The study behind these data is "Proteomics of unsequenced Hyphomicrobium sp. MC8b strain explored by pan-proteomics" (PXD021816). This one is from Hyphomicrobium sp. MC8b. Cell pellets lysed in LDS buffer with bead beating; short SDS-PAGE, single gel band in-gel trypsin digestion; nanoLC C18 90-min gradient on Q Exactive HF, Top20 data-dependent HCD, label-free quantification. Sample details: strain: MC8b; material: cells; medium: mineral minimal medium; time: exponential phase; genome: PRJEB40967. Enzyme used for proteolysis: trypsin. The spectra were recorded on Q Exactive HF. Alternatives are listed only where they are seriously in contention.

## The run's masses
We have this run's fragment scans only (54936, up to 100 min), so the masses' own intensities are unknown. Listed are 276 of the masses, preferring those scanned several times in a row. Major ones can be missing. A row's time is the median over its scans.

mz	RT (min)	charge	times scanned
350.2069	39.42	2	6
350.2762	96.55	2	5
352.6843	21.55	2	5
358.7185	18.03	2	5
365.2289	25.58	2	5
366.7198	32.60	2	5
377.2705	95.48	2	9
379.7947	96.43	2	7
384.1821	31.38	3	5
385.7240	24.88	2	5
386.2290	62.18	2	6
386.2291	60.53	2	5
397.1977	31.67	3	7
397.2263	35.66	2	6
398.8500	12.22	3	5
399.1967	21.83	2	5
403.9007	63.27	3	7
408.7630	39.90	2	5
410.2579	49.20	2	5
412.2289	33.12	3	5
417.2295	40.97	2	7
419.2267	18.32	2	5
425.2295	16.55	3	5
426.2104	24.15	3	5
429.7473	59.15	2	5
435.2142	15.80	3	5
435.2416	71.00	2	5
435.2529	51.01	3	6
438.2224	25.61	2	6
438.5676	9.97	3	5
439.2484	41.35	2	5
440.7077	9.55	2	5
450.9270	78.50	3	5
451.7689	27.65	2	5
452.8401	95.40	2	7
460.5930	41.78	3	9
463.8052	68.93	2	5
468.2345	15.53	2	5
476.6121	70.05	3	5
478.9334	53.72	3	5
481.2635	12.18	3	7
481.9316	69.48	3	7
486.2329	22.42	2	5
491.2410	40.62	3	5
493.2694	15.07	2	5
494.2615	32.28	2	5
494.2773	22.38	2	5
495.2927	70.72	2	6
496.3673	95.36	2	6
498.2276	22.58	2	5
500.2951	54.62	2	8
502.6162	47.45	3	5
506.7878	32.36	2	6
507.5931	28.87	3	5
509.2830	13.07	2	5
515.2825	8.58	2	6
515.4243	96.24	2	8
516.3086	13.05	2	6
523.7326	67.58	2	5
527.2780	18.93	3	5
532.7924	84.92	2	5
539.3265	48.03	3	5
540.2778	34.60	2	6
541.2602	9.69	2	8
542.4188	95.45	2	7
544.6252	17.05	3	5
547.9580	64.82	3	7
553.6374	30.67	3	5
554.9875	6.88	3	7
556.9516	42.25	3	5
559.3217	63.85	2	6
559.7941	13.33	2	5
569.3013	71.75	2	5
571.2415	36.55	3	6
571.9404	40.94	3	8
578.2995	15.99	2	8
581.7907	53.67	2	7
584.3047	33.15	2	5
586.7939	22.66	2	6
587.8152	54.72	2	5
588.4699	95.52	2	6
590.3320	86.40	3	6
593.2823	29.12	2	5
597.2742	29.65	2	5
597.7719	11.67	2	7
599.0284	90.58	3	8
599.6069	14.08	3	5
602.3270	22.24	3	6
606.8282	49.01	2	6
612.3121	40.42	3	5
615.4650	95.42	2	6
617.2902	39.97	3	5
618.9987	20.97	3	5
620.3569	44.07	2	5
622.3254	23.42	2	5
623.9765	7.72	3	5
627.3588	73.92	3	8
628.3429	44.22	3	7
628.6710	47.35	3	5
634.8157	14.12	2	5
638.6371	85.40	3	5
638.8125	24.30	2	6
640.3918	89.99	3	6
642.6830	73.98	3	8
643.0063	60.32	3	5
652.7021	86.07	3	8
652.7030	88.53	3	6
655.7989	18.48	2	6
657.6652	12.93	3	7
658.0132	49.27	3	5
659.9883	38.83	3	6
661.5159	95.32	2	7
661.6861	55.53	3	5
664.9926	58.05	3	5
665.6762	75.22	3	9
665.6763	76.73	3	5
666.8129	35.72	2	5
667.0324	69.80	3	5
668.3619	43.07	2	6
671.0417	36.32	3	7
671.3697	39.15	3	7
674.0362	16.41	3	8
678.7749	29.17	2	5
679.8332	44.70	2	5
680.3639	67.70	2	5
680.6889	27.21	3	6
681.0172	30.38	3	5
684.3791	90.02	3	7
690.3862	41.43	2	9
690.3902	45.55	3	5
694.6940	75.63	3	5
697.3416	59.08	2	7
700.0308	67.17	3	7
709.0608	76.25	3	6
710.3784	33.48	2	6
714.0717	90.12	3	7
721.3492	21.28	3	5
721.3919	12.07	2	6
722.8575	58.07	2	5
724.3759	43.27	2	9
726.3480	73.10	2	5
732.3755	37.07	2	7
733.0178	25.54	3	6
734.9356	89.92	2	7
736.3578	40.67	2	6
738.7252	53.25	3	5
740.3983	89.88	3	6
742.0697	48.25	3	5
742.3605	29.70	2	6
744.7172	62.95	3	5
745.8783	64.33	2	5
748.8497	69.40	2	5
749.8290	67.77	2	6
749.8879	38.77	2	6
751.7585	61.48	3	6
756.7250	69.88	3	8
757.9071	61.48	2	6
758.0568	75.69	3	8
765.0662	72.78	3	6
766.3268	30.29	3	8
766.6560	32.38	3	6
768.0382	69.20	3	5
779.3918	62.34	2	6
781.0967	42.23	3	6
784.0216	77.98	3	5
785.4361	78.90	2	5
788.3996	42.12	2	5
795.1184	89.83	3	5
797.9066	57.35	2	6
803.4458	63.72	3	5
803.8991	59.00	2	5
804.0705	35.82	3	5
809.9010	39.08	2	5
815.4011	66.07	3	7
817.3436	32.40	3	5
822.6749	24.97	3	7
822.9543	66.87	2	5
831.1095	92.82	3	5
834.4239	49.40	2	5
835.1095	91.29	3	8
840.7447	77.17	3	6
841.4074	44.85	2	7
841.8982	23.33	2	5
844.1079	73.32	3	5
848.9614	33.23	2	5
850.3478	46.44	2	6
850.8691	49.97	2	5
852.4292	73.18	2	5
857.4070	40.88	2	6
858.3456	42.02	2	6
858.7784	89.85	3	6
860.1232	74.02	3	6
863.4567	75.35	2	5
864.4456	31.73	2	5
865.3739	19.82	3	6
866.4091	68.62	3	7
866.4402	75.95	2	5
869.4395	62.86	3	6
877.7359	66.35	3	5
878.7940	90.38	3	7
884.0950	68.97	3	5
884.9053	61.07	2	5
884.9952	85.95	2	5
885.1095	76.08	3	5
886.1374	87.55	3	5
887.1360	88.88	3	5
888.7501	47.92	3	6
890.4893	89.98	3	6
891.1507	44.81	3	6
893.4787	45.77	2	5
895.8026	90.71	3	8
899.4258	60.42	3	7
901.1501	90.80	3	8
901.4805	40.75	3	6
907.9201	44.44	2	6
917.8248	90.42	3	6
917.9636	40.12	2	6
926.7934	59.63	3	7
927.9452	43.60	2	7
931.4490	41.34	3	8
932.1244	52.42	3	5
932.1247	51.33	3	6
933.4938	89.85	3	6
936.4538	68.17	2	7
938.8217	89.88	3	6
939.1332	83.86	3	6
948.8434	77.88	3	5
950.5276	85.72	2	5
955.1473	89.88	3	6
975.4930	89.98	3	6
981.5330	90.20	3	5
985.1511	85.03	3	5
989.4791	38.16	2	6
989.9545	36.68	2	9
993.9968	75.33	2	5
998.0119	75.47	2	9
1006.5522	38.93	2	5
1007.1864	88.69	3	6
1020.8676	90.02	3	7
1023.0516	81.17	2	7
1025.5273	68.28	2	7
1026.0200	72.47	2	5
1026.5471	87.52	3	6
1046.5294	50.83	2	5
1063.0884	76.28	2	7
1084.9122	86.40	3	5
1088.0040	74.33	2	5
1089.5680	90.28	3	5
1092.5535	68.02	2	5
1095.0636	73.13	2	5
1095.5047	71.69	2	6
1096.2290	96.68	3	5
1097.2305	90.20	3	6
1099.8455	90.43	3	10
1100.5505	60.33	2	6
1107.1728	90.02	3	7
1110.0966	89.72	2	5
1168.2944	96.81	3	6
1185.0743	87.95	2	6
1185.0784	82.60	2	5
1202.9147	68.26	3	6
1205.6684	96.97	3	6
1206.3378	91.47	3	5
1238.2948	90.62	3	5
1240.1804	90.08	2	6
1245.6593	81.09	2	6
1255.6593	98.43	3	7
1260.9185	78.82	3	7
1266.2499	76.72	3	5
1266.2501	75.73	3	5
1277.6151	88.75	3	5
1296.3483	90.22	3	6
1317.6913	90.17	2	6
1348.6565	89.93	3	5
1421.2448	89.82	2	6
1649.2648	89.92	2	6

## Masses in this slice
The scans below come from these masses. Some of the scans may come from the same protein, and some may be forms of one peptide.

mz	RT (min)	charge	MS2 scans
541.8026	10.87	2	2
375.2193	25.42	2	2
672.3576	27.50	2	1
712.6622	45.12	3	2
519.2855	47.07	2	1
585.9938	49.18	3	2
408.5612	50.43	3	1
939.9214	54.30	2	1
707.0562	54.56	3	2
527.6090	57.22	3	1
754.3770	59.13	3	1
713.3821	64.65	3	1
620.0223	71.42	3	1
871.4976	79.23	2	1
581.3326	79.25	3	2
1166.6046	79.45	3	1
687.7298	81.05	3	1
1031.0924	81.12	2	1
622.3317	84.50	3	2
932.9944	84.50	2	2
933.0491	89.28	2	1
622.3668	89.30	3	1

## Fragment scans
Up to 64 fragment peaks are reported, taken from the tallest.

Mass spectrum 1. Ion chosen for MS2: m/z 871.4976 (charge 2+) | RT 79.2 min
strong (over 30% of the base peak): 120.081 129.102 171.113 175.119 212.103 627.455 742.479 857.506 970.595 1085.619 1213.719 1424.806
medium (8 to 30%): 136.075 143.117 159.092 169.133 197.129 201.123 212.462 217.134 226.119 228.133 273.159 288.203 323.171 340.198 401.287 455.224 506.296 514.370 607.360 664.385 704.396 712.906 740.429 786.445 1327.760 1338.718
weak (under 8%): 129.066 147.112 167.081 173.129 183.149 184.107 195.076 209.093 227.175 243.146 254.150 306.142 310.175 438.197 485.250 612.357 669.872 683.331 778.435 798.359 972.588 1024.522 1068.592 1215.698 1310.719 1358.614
Shortlist:
#1 VAFPNKDLDDLIILR [very strong]
Protein: Glutamate--tRNA ligase (gltX, A0A1I7NFV5, Hyphomicrobium facile)
Assigned peaks: {"y1": 175.119, "y2": 288.203, "y3": 401.287, "y4": 514.370, "y5": 627.455, "y6": 742.479, "y7": 857.506, "y8": 970.595, "y9": 1085.619, "y10": 1213.719, "y10^2": 607.360, "y11": 1327.760, "y11^2": 664.385, "y12": 1424.806, "y12^2": 712.906, "y13^2": 786.445, "b2": 171.113, "y9-17": 1068.592, "y11-17": 1310.719, "y12-17^2": 704.396, "a2": 143.117, "internal PN-28": 184.107, "internal PN": 212.103, "internal LI": 227.175, "internal NK": 243.146, "internal PNK": 340.198, "internal PNKD": 455.224, "internal PNKDLD": 683.331, "immonium F": 120.081}

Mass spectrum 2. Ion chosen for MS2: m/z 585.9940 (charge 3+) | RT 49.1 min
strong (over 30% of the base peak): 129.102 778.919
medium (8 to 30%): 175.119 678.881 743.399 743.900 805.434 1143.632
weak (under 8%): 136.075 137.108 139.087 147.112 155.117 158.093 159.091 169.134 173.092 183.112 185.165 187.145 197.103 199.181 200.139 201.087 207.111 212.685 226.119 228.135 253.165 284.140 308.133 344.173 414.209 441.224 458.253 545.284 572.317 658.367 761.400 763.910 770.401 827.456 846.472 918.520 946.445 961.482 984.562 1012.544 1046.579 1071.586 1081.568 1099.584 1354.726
Shortlist:
#1 AKAEGRPQIFLSPWR [very strong]
Protein: Glutamate--tRNA ligase (gltX, A0A1I7NFV5, Hyphomicrobium facile)
Assigned peaks: {"y1": 175.119, "y3": 458.253, "y4": 545.284, "y5": 658.367, "y6": 805.434, "y7": 918.520, "y8": 1046.579, "y9": 1143.632, "y9^2": 572.317, "y11^2": 678.881, "y12^2": 743.399, "y13^2": 778.919, "b2": 200.139, "y1-17": 158.093, "y2-17": 344.173, "y3-17": 441.224, "y13-17^2": 770.401, "b2-17": 183.112, "b3-18": 253.165, "internal AE-28": 173.092, "internal AE": 201.087, "internal PQ": 226.119, "internal PW": 284.140, "internal AEGR": 414.209, "immonium W": 159.091, "y12^2 iso1": 743.900}

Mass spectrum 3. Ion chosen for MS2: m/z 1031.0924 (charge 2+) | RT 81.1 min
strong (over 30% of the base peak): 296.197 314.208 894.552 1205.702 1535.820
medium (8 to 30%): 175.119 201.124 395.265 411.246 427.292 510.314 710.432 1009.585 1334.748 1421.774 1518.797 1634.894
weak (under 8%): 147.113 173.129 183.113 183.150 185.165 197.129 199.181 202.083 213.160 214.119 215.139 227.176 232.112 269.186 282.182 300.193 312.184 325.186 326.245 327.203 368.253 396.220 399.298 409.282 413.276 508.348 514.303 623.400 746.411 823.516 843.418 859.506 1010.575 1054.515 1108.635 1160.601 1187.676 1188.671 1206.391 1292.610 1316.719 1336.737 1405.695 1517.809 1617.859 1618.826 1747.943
Shortlist:
#1 LSILVNSEPVDALSIVVHR [very strong]
Assigned peaks: {"y1": 175.119, "y3": 411.246, "y4": 510.314, "y5": 623.400, "y6": 710.432, "y7": 823.516, "y8": 894.552, "y9": 1009.585, "y11": 1205.702, "y12": 1334.748, "y13": 1421.774, "y14": 1535.820, "y15": 1634.894, "b2": 201.124, "b3": 314.208, "b4": 427.292, "y11-17": 1188.671, "y14-18": 1517.809, "y14-17": 1518.797, "y15-17": 1617.859, "b2-18": 183.113, "b3-18": 296.197, "b4-18": 409.282, "b5-18": 508.348, "a2": 173.129, "a4": 399.298, "internal LV-28": 185.165, "internal PV": 197.129, "internal IL-28": 199.181, "internal NS": 202.083, "internal LV": 213.160, "internal VN": 214.119, "internal IL": 227.176, "internal SIV-18": 282.182, "internal SIV": 300.193, "internal ILV": 326.245, "internal LVN": 327.203, "internal SILV": 413.276}

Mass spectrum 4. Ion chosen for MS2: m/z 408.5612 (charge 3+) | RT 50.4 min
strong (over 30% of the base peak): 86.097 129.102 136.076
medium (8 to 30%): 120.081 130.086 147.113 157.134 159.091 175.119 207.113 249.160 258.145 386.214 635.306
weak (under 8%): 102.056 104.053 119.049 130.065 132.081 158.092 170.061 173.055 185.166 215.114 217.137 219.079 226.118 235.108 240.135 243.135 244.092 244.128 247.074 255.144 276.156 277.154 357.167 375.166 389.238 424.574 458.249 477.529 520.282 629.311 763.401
Shortlist:
#1 IYAIKDMLEK [very strong]
Protein: Glycolate oxidase iron-sulfur subunit (SAMN04488557_2588, A0A1I7NLD2, Hyphomicrobium facile)
Assigned peaks: {"y1": 147.113, "y2": 276.156, "y3": 389.238, "y4": 520.282, "y5": 635.306, "y6": 763.401, "b2": 277.154, "y1-18": 129.102, "y1-17": 130.086, "y2-18": 258.145, "a2": 249.160, "internal YA-28": 207.113, "internal DM-28": 219.079, "internal YA": 235.108, "internal LE": 243.135, "internal KD": 244.128, "internal DM": 247.074, "internal KDM": 375.166, "immonium L/I": 86.097, "immonium E": 102.056, "immonium M": 104.053, "immonium Y": 136.076}

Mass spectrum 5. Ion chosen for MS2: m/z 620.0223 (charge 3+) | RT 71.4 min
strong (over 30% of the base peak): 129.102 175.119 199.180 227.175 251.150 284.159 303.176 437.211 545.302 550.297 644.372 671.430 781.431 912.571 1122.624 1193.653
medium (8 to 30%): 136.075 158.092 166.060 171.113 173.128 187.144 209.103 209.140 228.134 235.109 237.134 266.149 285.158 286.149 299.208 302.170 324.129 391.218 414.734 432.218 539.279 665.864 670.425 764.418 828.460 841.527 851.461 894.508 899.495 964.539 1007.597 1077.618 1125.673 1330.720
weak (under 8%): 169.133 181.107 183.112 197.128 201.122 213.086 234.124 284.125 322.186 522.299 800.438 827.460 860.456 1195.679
Shortlist:
#1 LSTILHADLIHVIEAGR [very strong]
Protein: ATP-binding cassette, subfamily B (SAMN04488557_1684, A0A1I7NDD6, Hyphomicrobium facile)
Assigned peaks: {"y1": 175.119, "y3": 303.176, "y4": 432.218, "y5": 545.302, "y6": 644.372, "y7": 781.431, "y7^2": 391.218, "y8": 894.508, "y9": 1007.597, "y10": 1122.624, "y11": 1193.653, "y12": 1330.720, "y12^2": 665.864, "b2": 201.122, "b3": 302.170, "b8": 851.461, "b9": 964.539, "b10": 1077.618, "y1-17": 158.092, "y3-17": 286.149, "b2-18": 183.112, "b3-18": 284.159, "a2": 173.128, "internal HA-28": 181.107, "internal IL-28": 199.180, "internal HA": 209.103, "internal HV-28": 209.140, "internal IL": 227.175, "internal HV": 237.134, "internal LH": 251.150, "internal LHA": 322.186, "internal HAD": 324.129, "internal LHAD": 437.211}

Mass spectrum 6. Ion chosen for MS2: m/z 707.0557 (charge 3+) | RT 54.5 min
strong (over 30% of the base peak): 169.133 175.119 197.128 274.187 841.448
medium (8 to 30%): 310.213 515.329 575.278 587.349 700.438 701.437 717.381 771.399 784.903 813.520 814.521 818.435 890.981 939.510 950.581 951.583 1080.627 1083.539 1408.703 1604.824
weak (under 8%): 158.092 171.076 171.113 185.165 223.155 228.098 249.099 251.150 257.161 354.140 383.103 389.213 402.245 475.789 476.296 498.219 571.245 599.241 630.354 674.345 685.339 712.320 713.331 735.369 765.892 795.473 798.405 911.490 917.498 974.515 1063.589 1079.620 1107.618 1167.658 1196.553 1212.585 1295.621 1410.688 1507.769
Shortlist:
#1 AGVPVIITREPGGTPVGEDVR [strong]
Assigned peaks: {"y1": 175.119, "y2": 274.187, "y3": 389.213, "y5": 575.278, "y6": 674.345, "y7": 771.399, "y11": 1083.539, "y12": 1212.585, "y14^2": 735.369, "y1-17": 158.092, "y2-17": 257.161, "internal PVI": 310.213, "internal PVGED": 498.219}

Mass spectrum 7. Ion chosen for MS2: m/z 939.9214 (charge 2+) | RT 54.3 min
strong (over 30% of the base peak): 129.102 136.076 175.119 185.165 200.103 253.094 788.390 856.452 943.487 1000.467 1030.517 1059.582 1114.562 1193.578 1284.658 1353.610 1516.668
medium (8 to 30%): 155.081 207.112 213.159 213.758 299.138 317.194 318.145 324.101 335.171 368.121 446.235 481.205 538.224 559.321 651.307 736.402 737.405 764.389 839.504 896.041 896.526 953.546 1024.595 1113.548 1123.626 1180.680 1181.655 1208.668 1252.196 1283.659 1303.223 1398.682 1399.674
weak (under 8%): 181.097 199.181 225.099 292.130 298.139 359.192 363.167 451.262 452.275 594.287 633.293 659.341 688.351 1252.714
Shortlist: not identified

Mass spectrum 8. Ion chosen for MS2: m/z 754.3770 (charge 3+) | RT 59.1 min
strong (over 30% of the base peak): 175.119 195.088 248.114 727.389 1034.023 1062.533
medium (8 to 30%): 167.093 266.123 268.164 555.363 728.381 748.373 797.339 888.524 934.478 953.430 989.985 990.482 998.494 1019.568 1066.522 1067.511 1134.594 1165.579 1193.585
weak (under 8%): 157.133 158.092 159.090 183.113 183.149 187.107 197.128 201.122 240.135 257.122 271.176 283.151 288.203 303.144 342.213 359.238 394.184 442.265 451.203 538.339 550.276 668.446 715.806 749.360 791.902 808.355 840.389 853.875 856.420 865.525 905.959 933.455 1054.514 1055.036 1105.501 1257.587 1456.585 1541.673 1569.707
Shortlist:
#1 HGAQGVEEYRDMGYLPVALR [very strong]
Protein: Glutamate--tRNA ligase (gltX, A0A1I7NFV5, Hyphomicrobium facile)
Assigned peaks: {"y1": 175.119, "y2": 288.203, "y3": 359.238, "y5": 555.363, "y6": 668.446, "y8": 888.524, "y9": 1019.568, "y10": 1134.594, "y12^2": 727.389, "y13^2": 791.902, "y14^2": 856.420, "y15^2": 905.959, "y16^2": 934.478, "y17^2": 998.494, "y18^2": 1034.023, "y19^2": 1062.533, "b2": 195.088, "b3": 266.123, "b4": 394.184, "b5": 451.203, "b6": 550.276, "b8": 808.355, "b13^2": 715.806, "b14^2": 797.339, "b15^2": 853.875, "y1-17": 158.092, "y2-17": 271.176, "y3-17": 342.213, "y5-17": 538.339, "y17-17^2": 989.985, "b3-18": 248.114, "b9-18": 953.430, "a2": 167.093, "precursor-18^3": 748.373, "internal PV": 197.128, "internal GAQ": 257.122, "internal PVA": 268.164, "y17-17^2 iso1": 990.482}

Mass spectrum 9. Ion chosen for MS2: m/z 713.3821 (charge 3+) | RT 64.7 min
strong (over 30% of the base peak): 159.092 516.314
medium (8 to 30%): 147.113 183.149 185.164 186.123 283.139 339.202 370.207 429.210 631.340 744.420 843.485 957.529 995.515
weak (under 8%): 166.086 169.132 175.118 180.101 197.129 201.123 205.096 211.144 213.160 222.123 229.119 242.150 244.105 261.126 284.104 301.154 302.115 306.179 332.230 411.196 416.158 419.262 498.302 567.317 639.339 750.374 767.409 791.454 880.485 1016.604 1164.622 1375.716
Shortlist:
#1 DGKQPIQIDWNVLDPSGKK [very strong]
Protein: Lipoprotein (HYPDE_36138, N0B5R5, Hyphomicrobium denitrificans)
Assigned peaks: {"y1": 147.113, "y3": 332.230, "y4": 419.262, "y5": 516.314, "y6": 631.340, "y7": 744.420, "y8": 843.485, "y9": 957.529, "b3": 301.154, "b4": 429.210, "b6": 639.339, "b7": 767.409, "b8": 880.485, "b9": 995.515, "y5-18": 498.302, "b3-18": 283.139, "b4-18": 411.196, "b7-17": 750.374, "internal PI-28": 183.149, "internal VL-28": 185.164, "internal GK": 186.123, "internal ID-28": 201.123, "internal PI": 211.144, "internal VL": 213.160, "internal ID": 229.119, "internal IQ": 242.150, "internal DW": 302.115, "internal QPI": 339.202, "internal PSGK": 370.207, "internal DWN": 416.158, "internal PIQID": 567.317, "immonium W": 159.092}

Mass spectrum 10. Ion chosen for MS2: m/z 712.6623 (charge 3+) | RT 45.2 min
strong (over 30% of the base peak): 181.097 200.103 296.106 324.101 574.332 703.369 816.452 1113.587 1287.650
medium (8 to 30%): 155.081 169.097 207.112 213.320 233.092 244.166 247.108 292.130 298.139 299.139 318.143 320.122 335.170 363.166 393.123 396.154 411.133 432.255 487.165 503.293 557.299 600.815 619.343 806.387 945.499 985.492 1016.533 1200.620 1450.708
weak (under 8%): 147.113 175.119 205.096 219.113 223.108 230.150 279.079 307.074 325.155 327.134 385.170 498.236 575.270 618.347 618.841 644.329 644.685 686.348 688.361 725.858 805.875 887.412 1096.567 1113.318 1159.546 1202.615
Shortlist: unidentified

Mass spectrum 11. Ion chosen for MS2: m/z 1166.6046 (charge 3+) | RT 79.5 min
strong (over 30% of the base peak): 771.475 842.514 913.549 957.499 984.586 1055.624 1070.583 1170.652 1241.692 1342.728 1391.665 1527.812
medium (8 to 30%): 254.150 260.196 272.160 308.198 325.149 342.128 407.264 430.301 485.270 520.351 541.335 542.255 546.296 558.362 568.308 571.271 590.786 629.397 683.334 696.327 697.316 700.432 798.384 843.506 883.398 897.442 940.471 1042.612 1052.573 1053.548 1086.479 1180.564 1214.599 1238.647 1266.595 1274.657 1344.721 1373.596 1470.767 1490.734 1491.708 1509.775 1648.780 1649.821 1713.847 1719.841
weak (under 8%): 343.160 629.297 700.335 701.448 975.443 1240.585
Shortlist:
#1 LGTVSQKNEVPQ[Deamidated]GSLDGAWGKTADAAAAAAAQGIIK picked at isotope +2 [weak]
#2 LGTVSQKNEVPQGSLDGAWGKTADAAAAAAAQGIIK picked at isotope +3 [weak]
Either deamidation, or the instrument picked a heavier isotope.
Protein: Lipoprotein (HYPDE_36138, N0B5R5, Hyphomicrobium denitrificans)
Assigned peaks (top candidate): {"y2": 260.196, "y4": 430.301, "y5": 558.362, "y6": 629.397, "y7": 700.432, "y8": 771.475, "y9": 842.514, "y10": 913.549, "y11": 984.586, "y12": 1055.624, "y13": 1170.652, "y14": 1241.692, "y15": 1342.728, "b3": 272.160, "b9": 957.499, "y5-17": 541.335, "b3-18": 254.150, "b6-18": 568.308, "b9-17": 940.471, "internal NEV-18": 325.149, "internal NEV": 343.160}

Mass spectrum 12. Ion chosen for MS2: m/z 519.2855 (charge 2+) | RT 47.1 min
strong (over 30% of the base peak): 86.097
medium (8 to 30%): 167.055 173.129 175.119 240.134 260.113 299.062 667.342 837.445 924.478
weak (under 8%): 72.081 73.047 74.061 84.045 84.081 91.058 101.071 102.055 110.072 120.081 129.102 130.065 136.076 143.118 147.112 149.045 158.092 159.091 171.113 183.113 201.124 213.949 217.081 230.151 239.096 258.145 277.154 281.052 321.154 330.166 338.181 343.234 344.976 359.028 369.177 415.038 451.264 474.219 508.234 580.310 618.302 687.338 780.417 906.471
Shortlist: no confident match

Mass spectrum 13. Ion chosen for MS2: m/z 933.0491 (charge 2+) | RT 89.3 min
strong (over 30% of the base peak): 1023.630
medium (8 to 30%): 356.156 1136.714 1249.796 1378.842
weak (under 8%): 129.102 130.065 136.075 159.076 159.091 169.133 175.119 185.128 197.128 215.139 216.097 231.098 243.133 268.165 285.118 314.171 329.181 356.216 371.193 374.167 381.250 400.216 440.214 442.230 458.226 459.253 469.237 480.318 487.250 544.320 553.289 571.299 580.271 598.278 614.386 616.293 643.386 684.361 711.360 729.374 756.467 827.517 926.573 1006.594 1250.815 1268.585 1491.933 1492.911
Shortlist:
#1 SASGALELIPVALVANLAR [very strong]
Assigned peaks: {"y1": 175.119, "y5": 544.320, "y6": 643.386, "y7": 756.467, "y8": 827.517, "y9": 926.573, "y10": 1023.630, "y11": 1136.714, "y12": 1249.796, "y13": 1378.842, "y14": 1491.933, "b2": 159.076, "b5": 374.167, "b6": 487.250, "b7": 616.293, "b8": 729.374, "y10-17": 1006.594, "b4-18": 285.118, "b5-18": 356.156, "b6-18": 469.237, "b7-18": 598.278, "b8-18": 711.360, "a6": 459.253, "internal PV-28": 169.133, "internal AL": 185.128, "internal PV": 197.128, "internal LE-28": 215.139, "internal ASG": 216.097, "internal LE": 243.133, "internal PVA": 268.165, "internal ALE": 314.171, "internal SGAL": 329.181, "internal LEL": 356.216, "internal GALE": 371.193, "internal IPVA": 381.250, "internal PVALV": 480.318}

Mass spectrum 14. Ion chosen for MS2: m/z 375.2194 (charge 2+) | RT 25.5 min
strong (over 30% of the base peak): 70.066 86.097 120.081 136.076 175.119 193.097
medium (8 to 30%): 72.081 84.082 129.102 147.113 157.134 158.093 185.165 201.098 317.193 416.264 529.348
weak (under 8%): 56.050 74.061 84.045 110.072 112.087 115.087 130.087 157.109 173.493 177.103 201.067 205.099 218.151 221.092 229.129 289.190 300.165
Shortlist:
#1 GYIVAAR [strong]
Protein: Lipoprotein (HYPDE_36138, N0B5R5, Hyphomicrobium denitrificans)
Assigned peaks: {"y1": 175.119, "y3": 317.193, "y4": 416.264, "y5": 529.348, "b2": 221.092, "y1-18": 157.109, "y1-17": 158.093, "y2-17": 229.129, "y3-17": 300.165, "a2": 193.097, "immonium V": 72.081, "immonium L/I": 86.097, "immonium R-17": 112.087, "immonium Y": 136.076}

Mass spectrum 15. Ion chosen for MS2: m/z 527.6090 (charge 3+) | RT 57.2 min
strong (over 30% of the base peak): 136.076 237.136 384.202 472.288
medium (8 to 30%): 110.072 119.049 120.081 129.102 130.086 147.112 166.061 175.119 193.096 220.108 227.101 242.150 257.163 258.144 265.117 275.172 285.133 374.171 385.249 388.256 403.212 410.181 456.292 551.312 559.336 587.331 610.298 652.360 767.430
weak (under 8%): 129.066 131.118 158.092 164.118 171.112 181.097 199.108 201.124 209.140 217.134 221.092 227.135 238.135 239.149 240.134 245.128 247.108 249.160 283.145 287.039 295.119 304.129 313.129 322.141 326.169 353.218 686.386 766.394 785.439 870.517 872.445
Shortlist:
#1 VHFPEVGYTYLQK [very strong]
Protein: a variant or close relative of Pseudouridine synthase (HYPDE_29723, N0B298, Hyphomicrobium denitrificans)
Assigned peaks: {"y1": 147.112, "y2": 275.172, "y3": 388.256, "y4": 551.312, "y5": 652.360, "y7": 872.445, "b2": 237.136, "b3": 384.202, "b5": 610.298, "b7": 766.394, "y1-18": 129.102, "y1-17": 130.086, "y2-17": 258.144, "a2": 209.140, "internal GY-28": 193.096, "internal PE-28": 199.108, "internal FP-28": 217.134, "internal GY": 221.092, "internal PE": 227.101, "internal LQ": 242.150, "internal FP": 245.128, "internal YT-18": 247.108, "internal YT": 265.117, "internal HF": 285.133, "internal GYT-18": 304.129, "internal GYT": 322.141, "internal PEV": 326.169, "internal FPE": 374.171, "immonium H": 110.072, "immonium F": 120.081, "immonium Y": 136.076}

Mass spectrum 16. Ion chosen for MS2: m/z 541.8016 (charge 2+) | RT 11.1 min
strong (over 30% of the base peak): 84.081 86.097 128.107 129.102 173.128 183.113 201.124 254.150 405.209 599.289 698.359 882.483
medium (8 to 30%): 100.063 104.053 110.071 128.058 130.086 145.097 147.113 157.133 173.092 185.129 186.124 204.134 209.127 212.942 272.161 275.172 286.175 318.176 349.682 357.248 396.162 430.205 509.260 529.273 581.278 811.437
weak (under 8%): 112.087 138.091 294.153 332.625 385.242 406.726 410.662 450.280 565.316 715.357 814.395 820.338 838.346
Shortlist:
#1 VTALVGHSGGGK [very strong]
Protein: ATP-binding cassette, subfamily B (SAMN04488557_1684, A0A1I7NDD6, Hyphomicrobium facile)
Assigned peaks: {"y1": 147.113, "y2": 204.134, "y4": 318.176, "y5": 405.209, "y7": 599.289, "y8": 698.359, "y8^2": 349.682, "y9": 811.437, "y10": 882.483, "b2": 201.124, "b3": 272.161, "b4": 385.242, "y1-18": 129.102, "y1-17": 130.086, "y2-18": 186.124, "y7-18": 581.278, "b2-18": 183.113, "b3-18": 254.150, "a2": 173.128, "a4": 357.248, "internal TA-28": 145.097, "internal AL-28": 157.133, "internal TA": 173.092, "internal AL": 185.129, "internal TAL": 286.175, "immonium K-17": 84.081, "immonium L/I": 86.097, "immonium H": 110.071}

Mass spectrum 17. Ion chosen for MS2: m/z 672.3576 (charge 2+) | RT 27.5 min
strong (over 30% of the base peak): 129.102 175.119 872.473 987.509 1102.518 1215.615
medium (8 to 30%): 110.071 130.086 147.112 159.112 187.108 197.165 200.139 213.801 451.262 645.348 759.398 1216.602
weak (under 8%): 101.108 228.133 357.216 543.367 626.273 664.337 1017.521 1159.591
Shortlist:
#1 KLDDLNGHYIR [very strong]
Protein: Glutamate--tRNA ligase (gltX, A0A1I7NFV5, Hyphomicrobium facile)
Assigned peaks: {"y1": 175.119, "y3": 451.262, "y5": 645.348, "y6": 759.398, "y7": 872.473, "y8": 987.509, "y9": 1102.518, "y10": 1215.615, "b3": 357.216, "a1": 101.108, "internal LN-28": 200.139, "internal LN": 228.133, "immonium H": 110.071}

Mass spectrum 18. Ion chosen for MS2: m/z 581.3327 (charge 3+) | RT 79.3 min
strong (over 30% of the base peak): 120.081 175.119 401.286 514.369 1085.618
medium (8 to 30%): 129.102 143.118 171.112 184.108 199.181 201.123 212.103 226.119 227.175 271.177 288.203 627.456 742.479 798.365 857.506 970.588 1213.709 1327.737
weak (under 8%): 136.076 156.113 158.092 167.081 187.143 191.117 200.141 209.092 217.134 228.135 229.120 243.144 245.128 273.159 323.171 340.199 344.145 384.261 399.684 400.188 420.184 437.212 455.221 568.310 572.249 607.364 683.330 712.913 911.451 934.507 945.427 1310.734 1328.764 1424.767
Same neutral mass as scan 1, at another charge and at about the same time. Recurring here: that scan's y6, y7, y8, y9, y10, y10^2, y11 and y12^2.
Shortlist:
#1 VAFPNKDLDDLIILR [very strong]
Protein: Glutamate--tRNA ligase (gltX, A0A1I7NFV5, Hyphomicrobium facile)
Assigned peaks: {"y1": 175.119, "y2": 288.203, "y3": 401.286, "y4": 514.369, "y5": 627.456, "y6": 742.479, "y7": 857.506, "y8": 970.588, "y9": 1085.618, "y10": 1213.709, "y10^2": 607.364, "y11": 1327.737, "y12^2": 712.913, "b2": 171.112, "y1-17": 158.092, "y2-17": 271.177, "y3-17": 384.261, "y11-17": 1310.734, "a2": 143.118, "internal PN-28": 184.108, "internal LI-28": 199.181, "internal DL-28": 201.123, "internal PN": 212.103, "internal FP-28": 217.134, "internal LI": 227.175, "internal DL": 229.120, "internal NK": 243.144, "internal FP": 245.128, "internal PNK": 340.199, "internal DLD": 344.145, "internal PNKD": 455.221, "internal PNKDL": 568.310, "internal PNKDLD": 683.330, "immonium F": 120.081}

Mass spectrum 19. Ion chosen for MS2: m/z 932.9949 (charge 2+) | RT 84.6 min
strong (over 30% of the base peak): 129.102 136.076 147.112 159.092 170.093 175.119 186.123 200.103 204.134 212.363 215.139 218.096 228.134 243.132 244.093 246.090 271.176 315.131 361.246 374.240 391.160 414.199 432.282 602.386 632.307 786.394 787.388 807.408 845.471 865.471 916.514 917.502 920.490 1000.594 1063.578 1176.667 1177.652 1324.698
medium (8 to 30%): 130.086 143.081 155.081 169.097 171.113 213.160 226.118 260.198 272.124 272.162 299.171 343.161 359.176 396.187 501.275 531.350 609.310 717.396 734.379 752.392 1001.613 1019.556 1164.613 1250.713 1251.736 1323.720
Shortlist:
#1 AAGVDQFLFAGADAVATLK [very strong]
Assigned peaks: {"y1": 147.112, "y2": 260.198, "y3": 361.246, "y4": 432.282, "y5": 531.350, "y6": 602.386, "y9": 845.471, "y10": 916.514, "y11": 1063.578, "y12": 1176.667, "y13": 1323.720, "b2": 143.081, "b3": 200.103, "b4": 299.171, "b5": 414.199, "y1-18": 129.102, "y1-17": 130.086, "y14-18^2": 717.396, "b5-18": 396.187, "a4": 271.176, "internal AGV": 228.134, "internal GAD": 244.093, "internal GVD": 272.124, "internal VAT": 272.162, "internal AGAD": 315.131, "internal VDQ": 343.161, "internal DQF": 391.160}

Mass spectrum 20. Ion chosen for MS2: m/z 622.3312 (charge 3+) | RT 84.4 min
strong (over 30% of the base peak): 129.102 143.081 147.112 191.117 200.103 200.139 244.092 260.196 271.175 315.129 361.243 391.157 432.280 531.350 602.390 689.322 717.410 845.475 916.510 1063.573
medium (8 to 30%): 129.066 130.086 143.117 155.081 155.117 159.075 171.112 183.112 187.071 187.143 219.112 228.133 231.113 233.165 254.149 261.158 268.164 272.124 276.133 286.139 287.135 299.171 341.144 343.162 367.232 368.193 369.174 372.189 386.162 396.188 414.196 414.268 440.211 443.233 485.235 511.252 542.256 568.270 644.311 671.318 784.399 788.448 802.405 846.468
Same neutral mass as scan 19, at another charge and at about the same time. The peaks in common include that scan's y2, y3, y4, y5, y6, y9, y10 and y11.
Shortlist:
#1 AAGVDQFLFAGADAVATLK [very strong]
Assigned peaks: {"y1": 147.112, "y2": 260.196, "y3": 361.243, "y4": 432.280, "y5": 531.350, "y6": 602.390, "y7": 717.410, "y8": 788.448, "y9": 845.475, "y10": 916.510, "y11": 1063.573, "b2": 143.081, "b3": 200.103, "b4": 299.171, "b5": 414.196, "b6": 542.256, "b7": 689.322, "b8": 802.405, "y1-18": 129.102, "y1-17": 130.086, "y4-18": 414.268, "b5-18": 396.188, "b7-18": 671.318, "b8-18": 784.399, "a4": 271.175, "internal AG": 129.066, "internal AV-28": 143.117, "internal AD-28": 159.075, "internal AV": 171.112, "internal AD": 187.071, "internal FA-28": 191.117, "internal FA": 219.112, "internal AGV": 228.133, "internal FL-28": 233.165, "internal DQ": 244.092, "internal FL": 261.158, "internal GVD": 272.124, "internal QF": 276.133, "internal DAV": 286.139, "internal AGAD": 315.129, "internal VDQ": 343.162, "internal DQF": 391.157}

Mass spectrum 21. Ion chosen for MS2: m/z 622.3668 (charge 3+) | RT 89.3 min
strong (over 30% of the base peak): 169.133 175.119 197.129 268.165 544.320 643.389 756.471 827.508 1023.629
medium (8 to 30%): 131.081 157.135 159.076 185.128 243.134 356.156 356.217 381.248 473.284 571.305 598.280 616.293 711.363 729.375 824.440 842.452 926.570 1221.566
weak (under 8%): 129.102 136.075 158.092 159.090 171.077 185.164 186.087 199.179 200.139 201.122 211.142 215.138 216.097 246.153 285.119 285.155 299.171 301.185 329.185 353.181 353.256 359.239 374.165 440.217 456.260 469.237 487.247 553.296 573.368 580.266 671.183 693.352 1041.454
The same neutral mass as scan 13, at another charge and at about the same time. Recurring here: that scan's b8, y1, y5, y6, y7, y8, y9 and y10.
Shortlist:
#1 SASGALELIPVALVANLAR [very strong]
Assigned peaks: {"y1": 175.119, "y2": 246.153, "y3": 359.239, "y4": 473.284, "y5": 544.320, "y6": 643.389, "y7": 756.471, "y8": 827.508, "y9": 926.570, "y10": 1023.629, "b2": 159.076, "b5": 374.165, "b6": 487.247, "b7": 616.293, "b8": 729.375, "b9": 842.452, "y1-17": 158.092, "y4-17": 456.260, "b4-18": 285.119, "b5-18": 356.156, "b6-18": 469.237, "b7-18": 598.280, "b8-18": 711.363, "b9-18": 824.440, "a2": 131.081, "internal AL-28": 157.135, "internal PV-28": 169.133, "internal AL": 185.128, "internal AN": 186.087, "internal PV": 197.129, "internal IP": 211.142, "internal LE-28": 215.138, "internal ASG": 216.097, "internal LE": 243.134, "internal PVA": 268.165, "internal VAN": 285.155, "internal ANL": 299.171, "internal LEL": 356.217, "internal IPVA": 381.248}

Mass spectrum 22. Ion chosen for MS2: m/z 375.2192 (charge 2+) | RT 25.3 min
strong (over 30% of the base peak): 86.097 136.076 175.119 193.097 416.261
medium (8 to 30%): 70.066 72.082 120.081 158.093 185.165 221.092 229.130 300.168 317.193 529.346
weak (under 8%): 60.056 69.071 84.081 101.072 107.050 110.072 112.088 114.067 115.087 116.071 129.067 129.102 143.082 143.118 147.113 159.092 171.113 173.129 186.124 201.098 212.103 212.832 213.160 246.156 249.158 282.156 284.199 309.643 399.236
The same precursor as scan 14 and at about the same time. Shared peaks include scan 14's b2, y1, y3, y4 and y5.
Shortlist:
#1 GYIVAAR [very strong]
Protein: Lipoprotein (HYPDE_36138, N0B5R5, Hyphomicrobium denitrificans)
Assigned peaks: {"y1": 175.119, "y2": 246.156, "y3": 317.193, "y4": 416.261, "y5": 529.346, "b2": 221.092, "y1-17": 158.093, "y2-17": 229.130, "y3-17": 300.168, "y4-17": 399.236, "a2": 193.097, "internal AA-28": 115.087, "internal AA": 143.082, "internal VA-28": 143.118, "internal VA": 171.113, "internal IV-28": 185.165, "internal IV": 213.160, "internal IVA": 284.199, "immonium V": 72.082, "immonium L/I": 86.097, "immonium R-17": 112.088, "immonium Y": 136.076}

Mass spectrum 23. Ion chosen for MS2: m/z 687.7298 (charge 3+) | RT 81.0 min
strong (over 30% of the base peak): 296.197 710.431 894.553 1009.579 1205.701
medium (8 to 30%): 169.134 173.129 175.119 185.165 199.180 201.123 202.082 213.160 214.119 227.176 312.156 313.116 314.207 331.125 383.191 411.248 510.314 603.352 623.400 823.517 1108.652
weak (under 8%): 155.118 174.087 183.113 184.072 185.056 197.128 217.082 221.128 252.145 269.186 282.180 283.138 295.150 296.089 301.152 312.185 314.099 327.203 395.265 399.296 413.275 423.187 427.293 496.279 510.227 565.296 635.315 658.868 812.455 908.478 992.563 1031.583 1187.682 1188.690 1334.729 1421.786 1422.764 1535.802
Same neutral mass as scan 3, at another charge and at about the same time. Recurring here: that scan's y6, y7, y8, y9, y11, y12, y13 and y14.
Shortlist:
#1 LSILVNSEPVDALSIVVHR [very strong]
Assigned peaks: {"y1": 175.119, "y3": 411.248, "y4": 510.314, "y5": 623.400, "y6": 710.431, "y7": 823.517, "y8": 894.553, "y9": 1009.579, "y10": 1108.652, "y11": 1205.701, "y11^2": 603.352, "y12": 1334.729, "y13": 1421.786, "y14": 1535.802, "b2": 201.123, "b3": 314.207, "b4": 427.293, "y2-17": 295.150, "y9-17": 992.563, "y11-18": 1187.682, "y11-17": 1188.690, "y12-18^2": 658.868, "b2-18": 183.113, "b3-18": 296.197, "a2": 173.129, "a4": 399.296, "internal PV-28": 169.134, "internal NS-28": 174.087, "internal NS-18": 184.072, "internal LV-28": 185.165, "internal PV": 197.128, "internal IL-28": 199.180, "internal NS": 202.082, "internal LV": 213.160, "internal VN": 214.119, "internal SE": 217.082, "internal IL": 227.176, "internal VNS-18": 283.138, "internal VNS": 301.152, "internal PVD": 312.156, "internal NSE-18": 313.116, "internal LVN": 327.203, "internal NSE": 331.125, "internal PVDA": 383.191, "internal SILV": 413.275, "internal PVDAL": 496.279}

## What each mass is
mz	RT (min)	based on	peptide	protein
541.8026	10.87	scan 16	VTALVGHSGGGK	ATP-binding cassette, subfamily B (A0A1I7NDD6)
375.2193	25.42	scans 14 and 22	GYIVAAR	Lipoprotein (N0B5R5)
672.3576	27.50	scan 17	KLDDLNGHYIR	gltX
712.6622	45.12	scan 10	not assigned	-
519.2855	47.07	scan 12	not assigned	-
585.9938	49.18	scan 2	AKAEGRPQIFLSPWR	gltX
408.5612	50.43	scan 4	IYAIKDMLEK	Glycolate oxidase iron-sulfur subunit (A0A1I7NLD2)
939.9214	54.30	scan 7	not assigned	-
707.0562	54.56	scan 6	AGVPVIITREPGGTPVGEDVR	-
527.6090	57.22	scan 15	VHFPEVGYTYLQK	a variant or close relative of Pseudouridine synthase (N0B298)
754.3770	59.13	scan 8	HGAQGVEEYRDMGYLPVALR	gltX
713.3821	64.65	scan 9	DGKQPIQIDWNVLDPSGKK	Lipoprotein (N0B5R5)
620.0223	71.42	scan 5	LSTILHADLIHVIEAGR	ATP-binding cassette, subfamily B (A0A1I7NDD6)
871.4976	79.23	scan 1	VAFPNKDLDDLIILR	gltX
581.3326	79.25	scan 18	VAFPNKDLDDLIILR	gltX
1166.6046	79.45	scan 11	LGTVSQKNEVPQ[Deamidated]GSLDGAWGKTADAAAAAAAQGIIK picked at isotope +2 (uncertain)	Lipoprotein (N0B5R5)
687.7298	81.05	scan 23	LSILVNSEPVDALSIVVHR	-
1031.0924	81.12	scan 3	LSILVNSEPVDALSIVVHR	-
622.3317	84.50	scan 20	AAGVDQFLFAGADAVATLK	-
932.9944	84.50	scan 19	AAGVDQFLFAGADAVATLK	-
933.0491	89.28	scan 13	SASGALELIPVALVANLAR	-
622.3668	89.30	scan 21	SASGALELIPVALVANLAR	-

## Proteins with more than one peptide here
- Scans 1, 2, 8, 17 and 18: 4 peptides of Glutamate--tRNA ligase (gltX, A0A1I7NFV5, Hyphomicrobium facile). These scans cover residues 119-133, 168-182, 250-269 and 310-320 of its 513 residues.
- Scans 5 and 16: 2 peptides of ATP-binding cassette, subfamily B (SAMN04488557_1684, A0A1I7NDD6, Hyphomicrobium facile). These scans cover residues 368-379 and 535-551 of its 590 residues.
- Scans 9, 11, 14 and 22: 3 peptides of Lipoprotein (HYPDE_36138, N0B5R5, Hyphomicrobium denitrificans). These scans cover residues 103-109 and 275-329 of its 337 residues.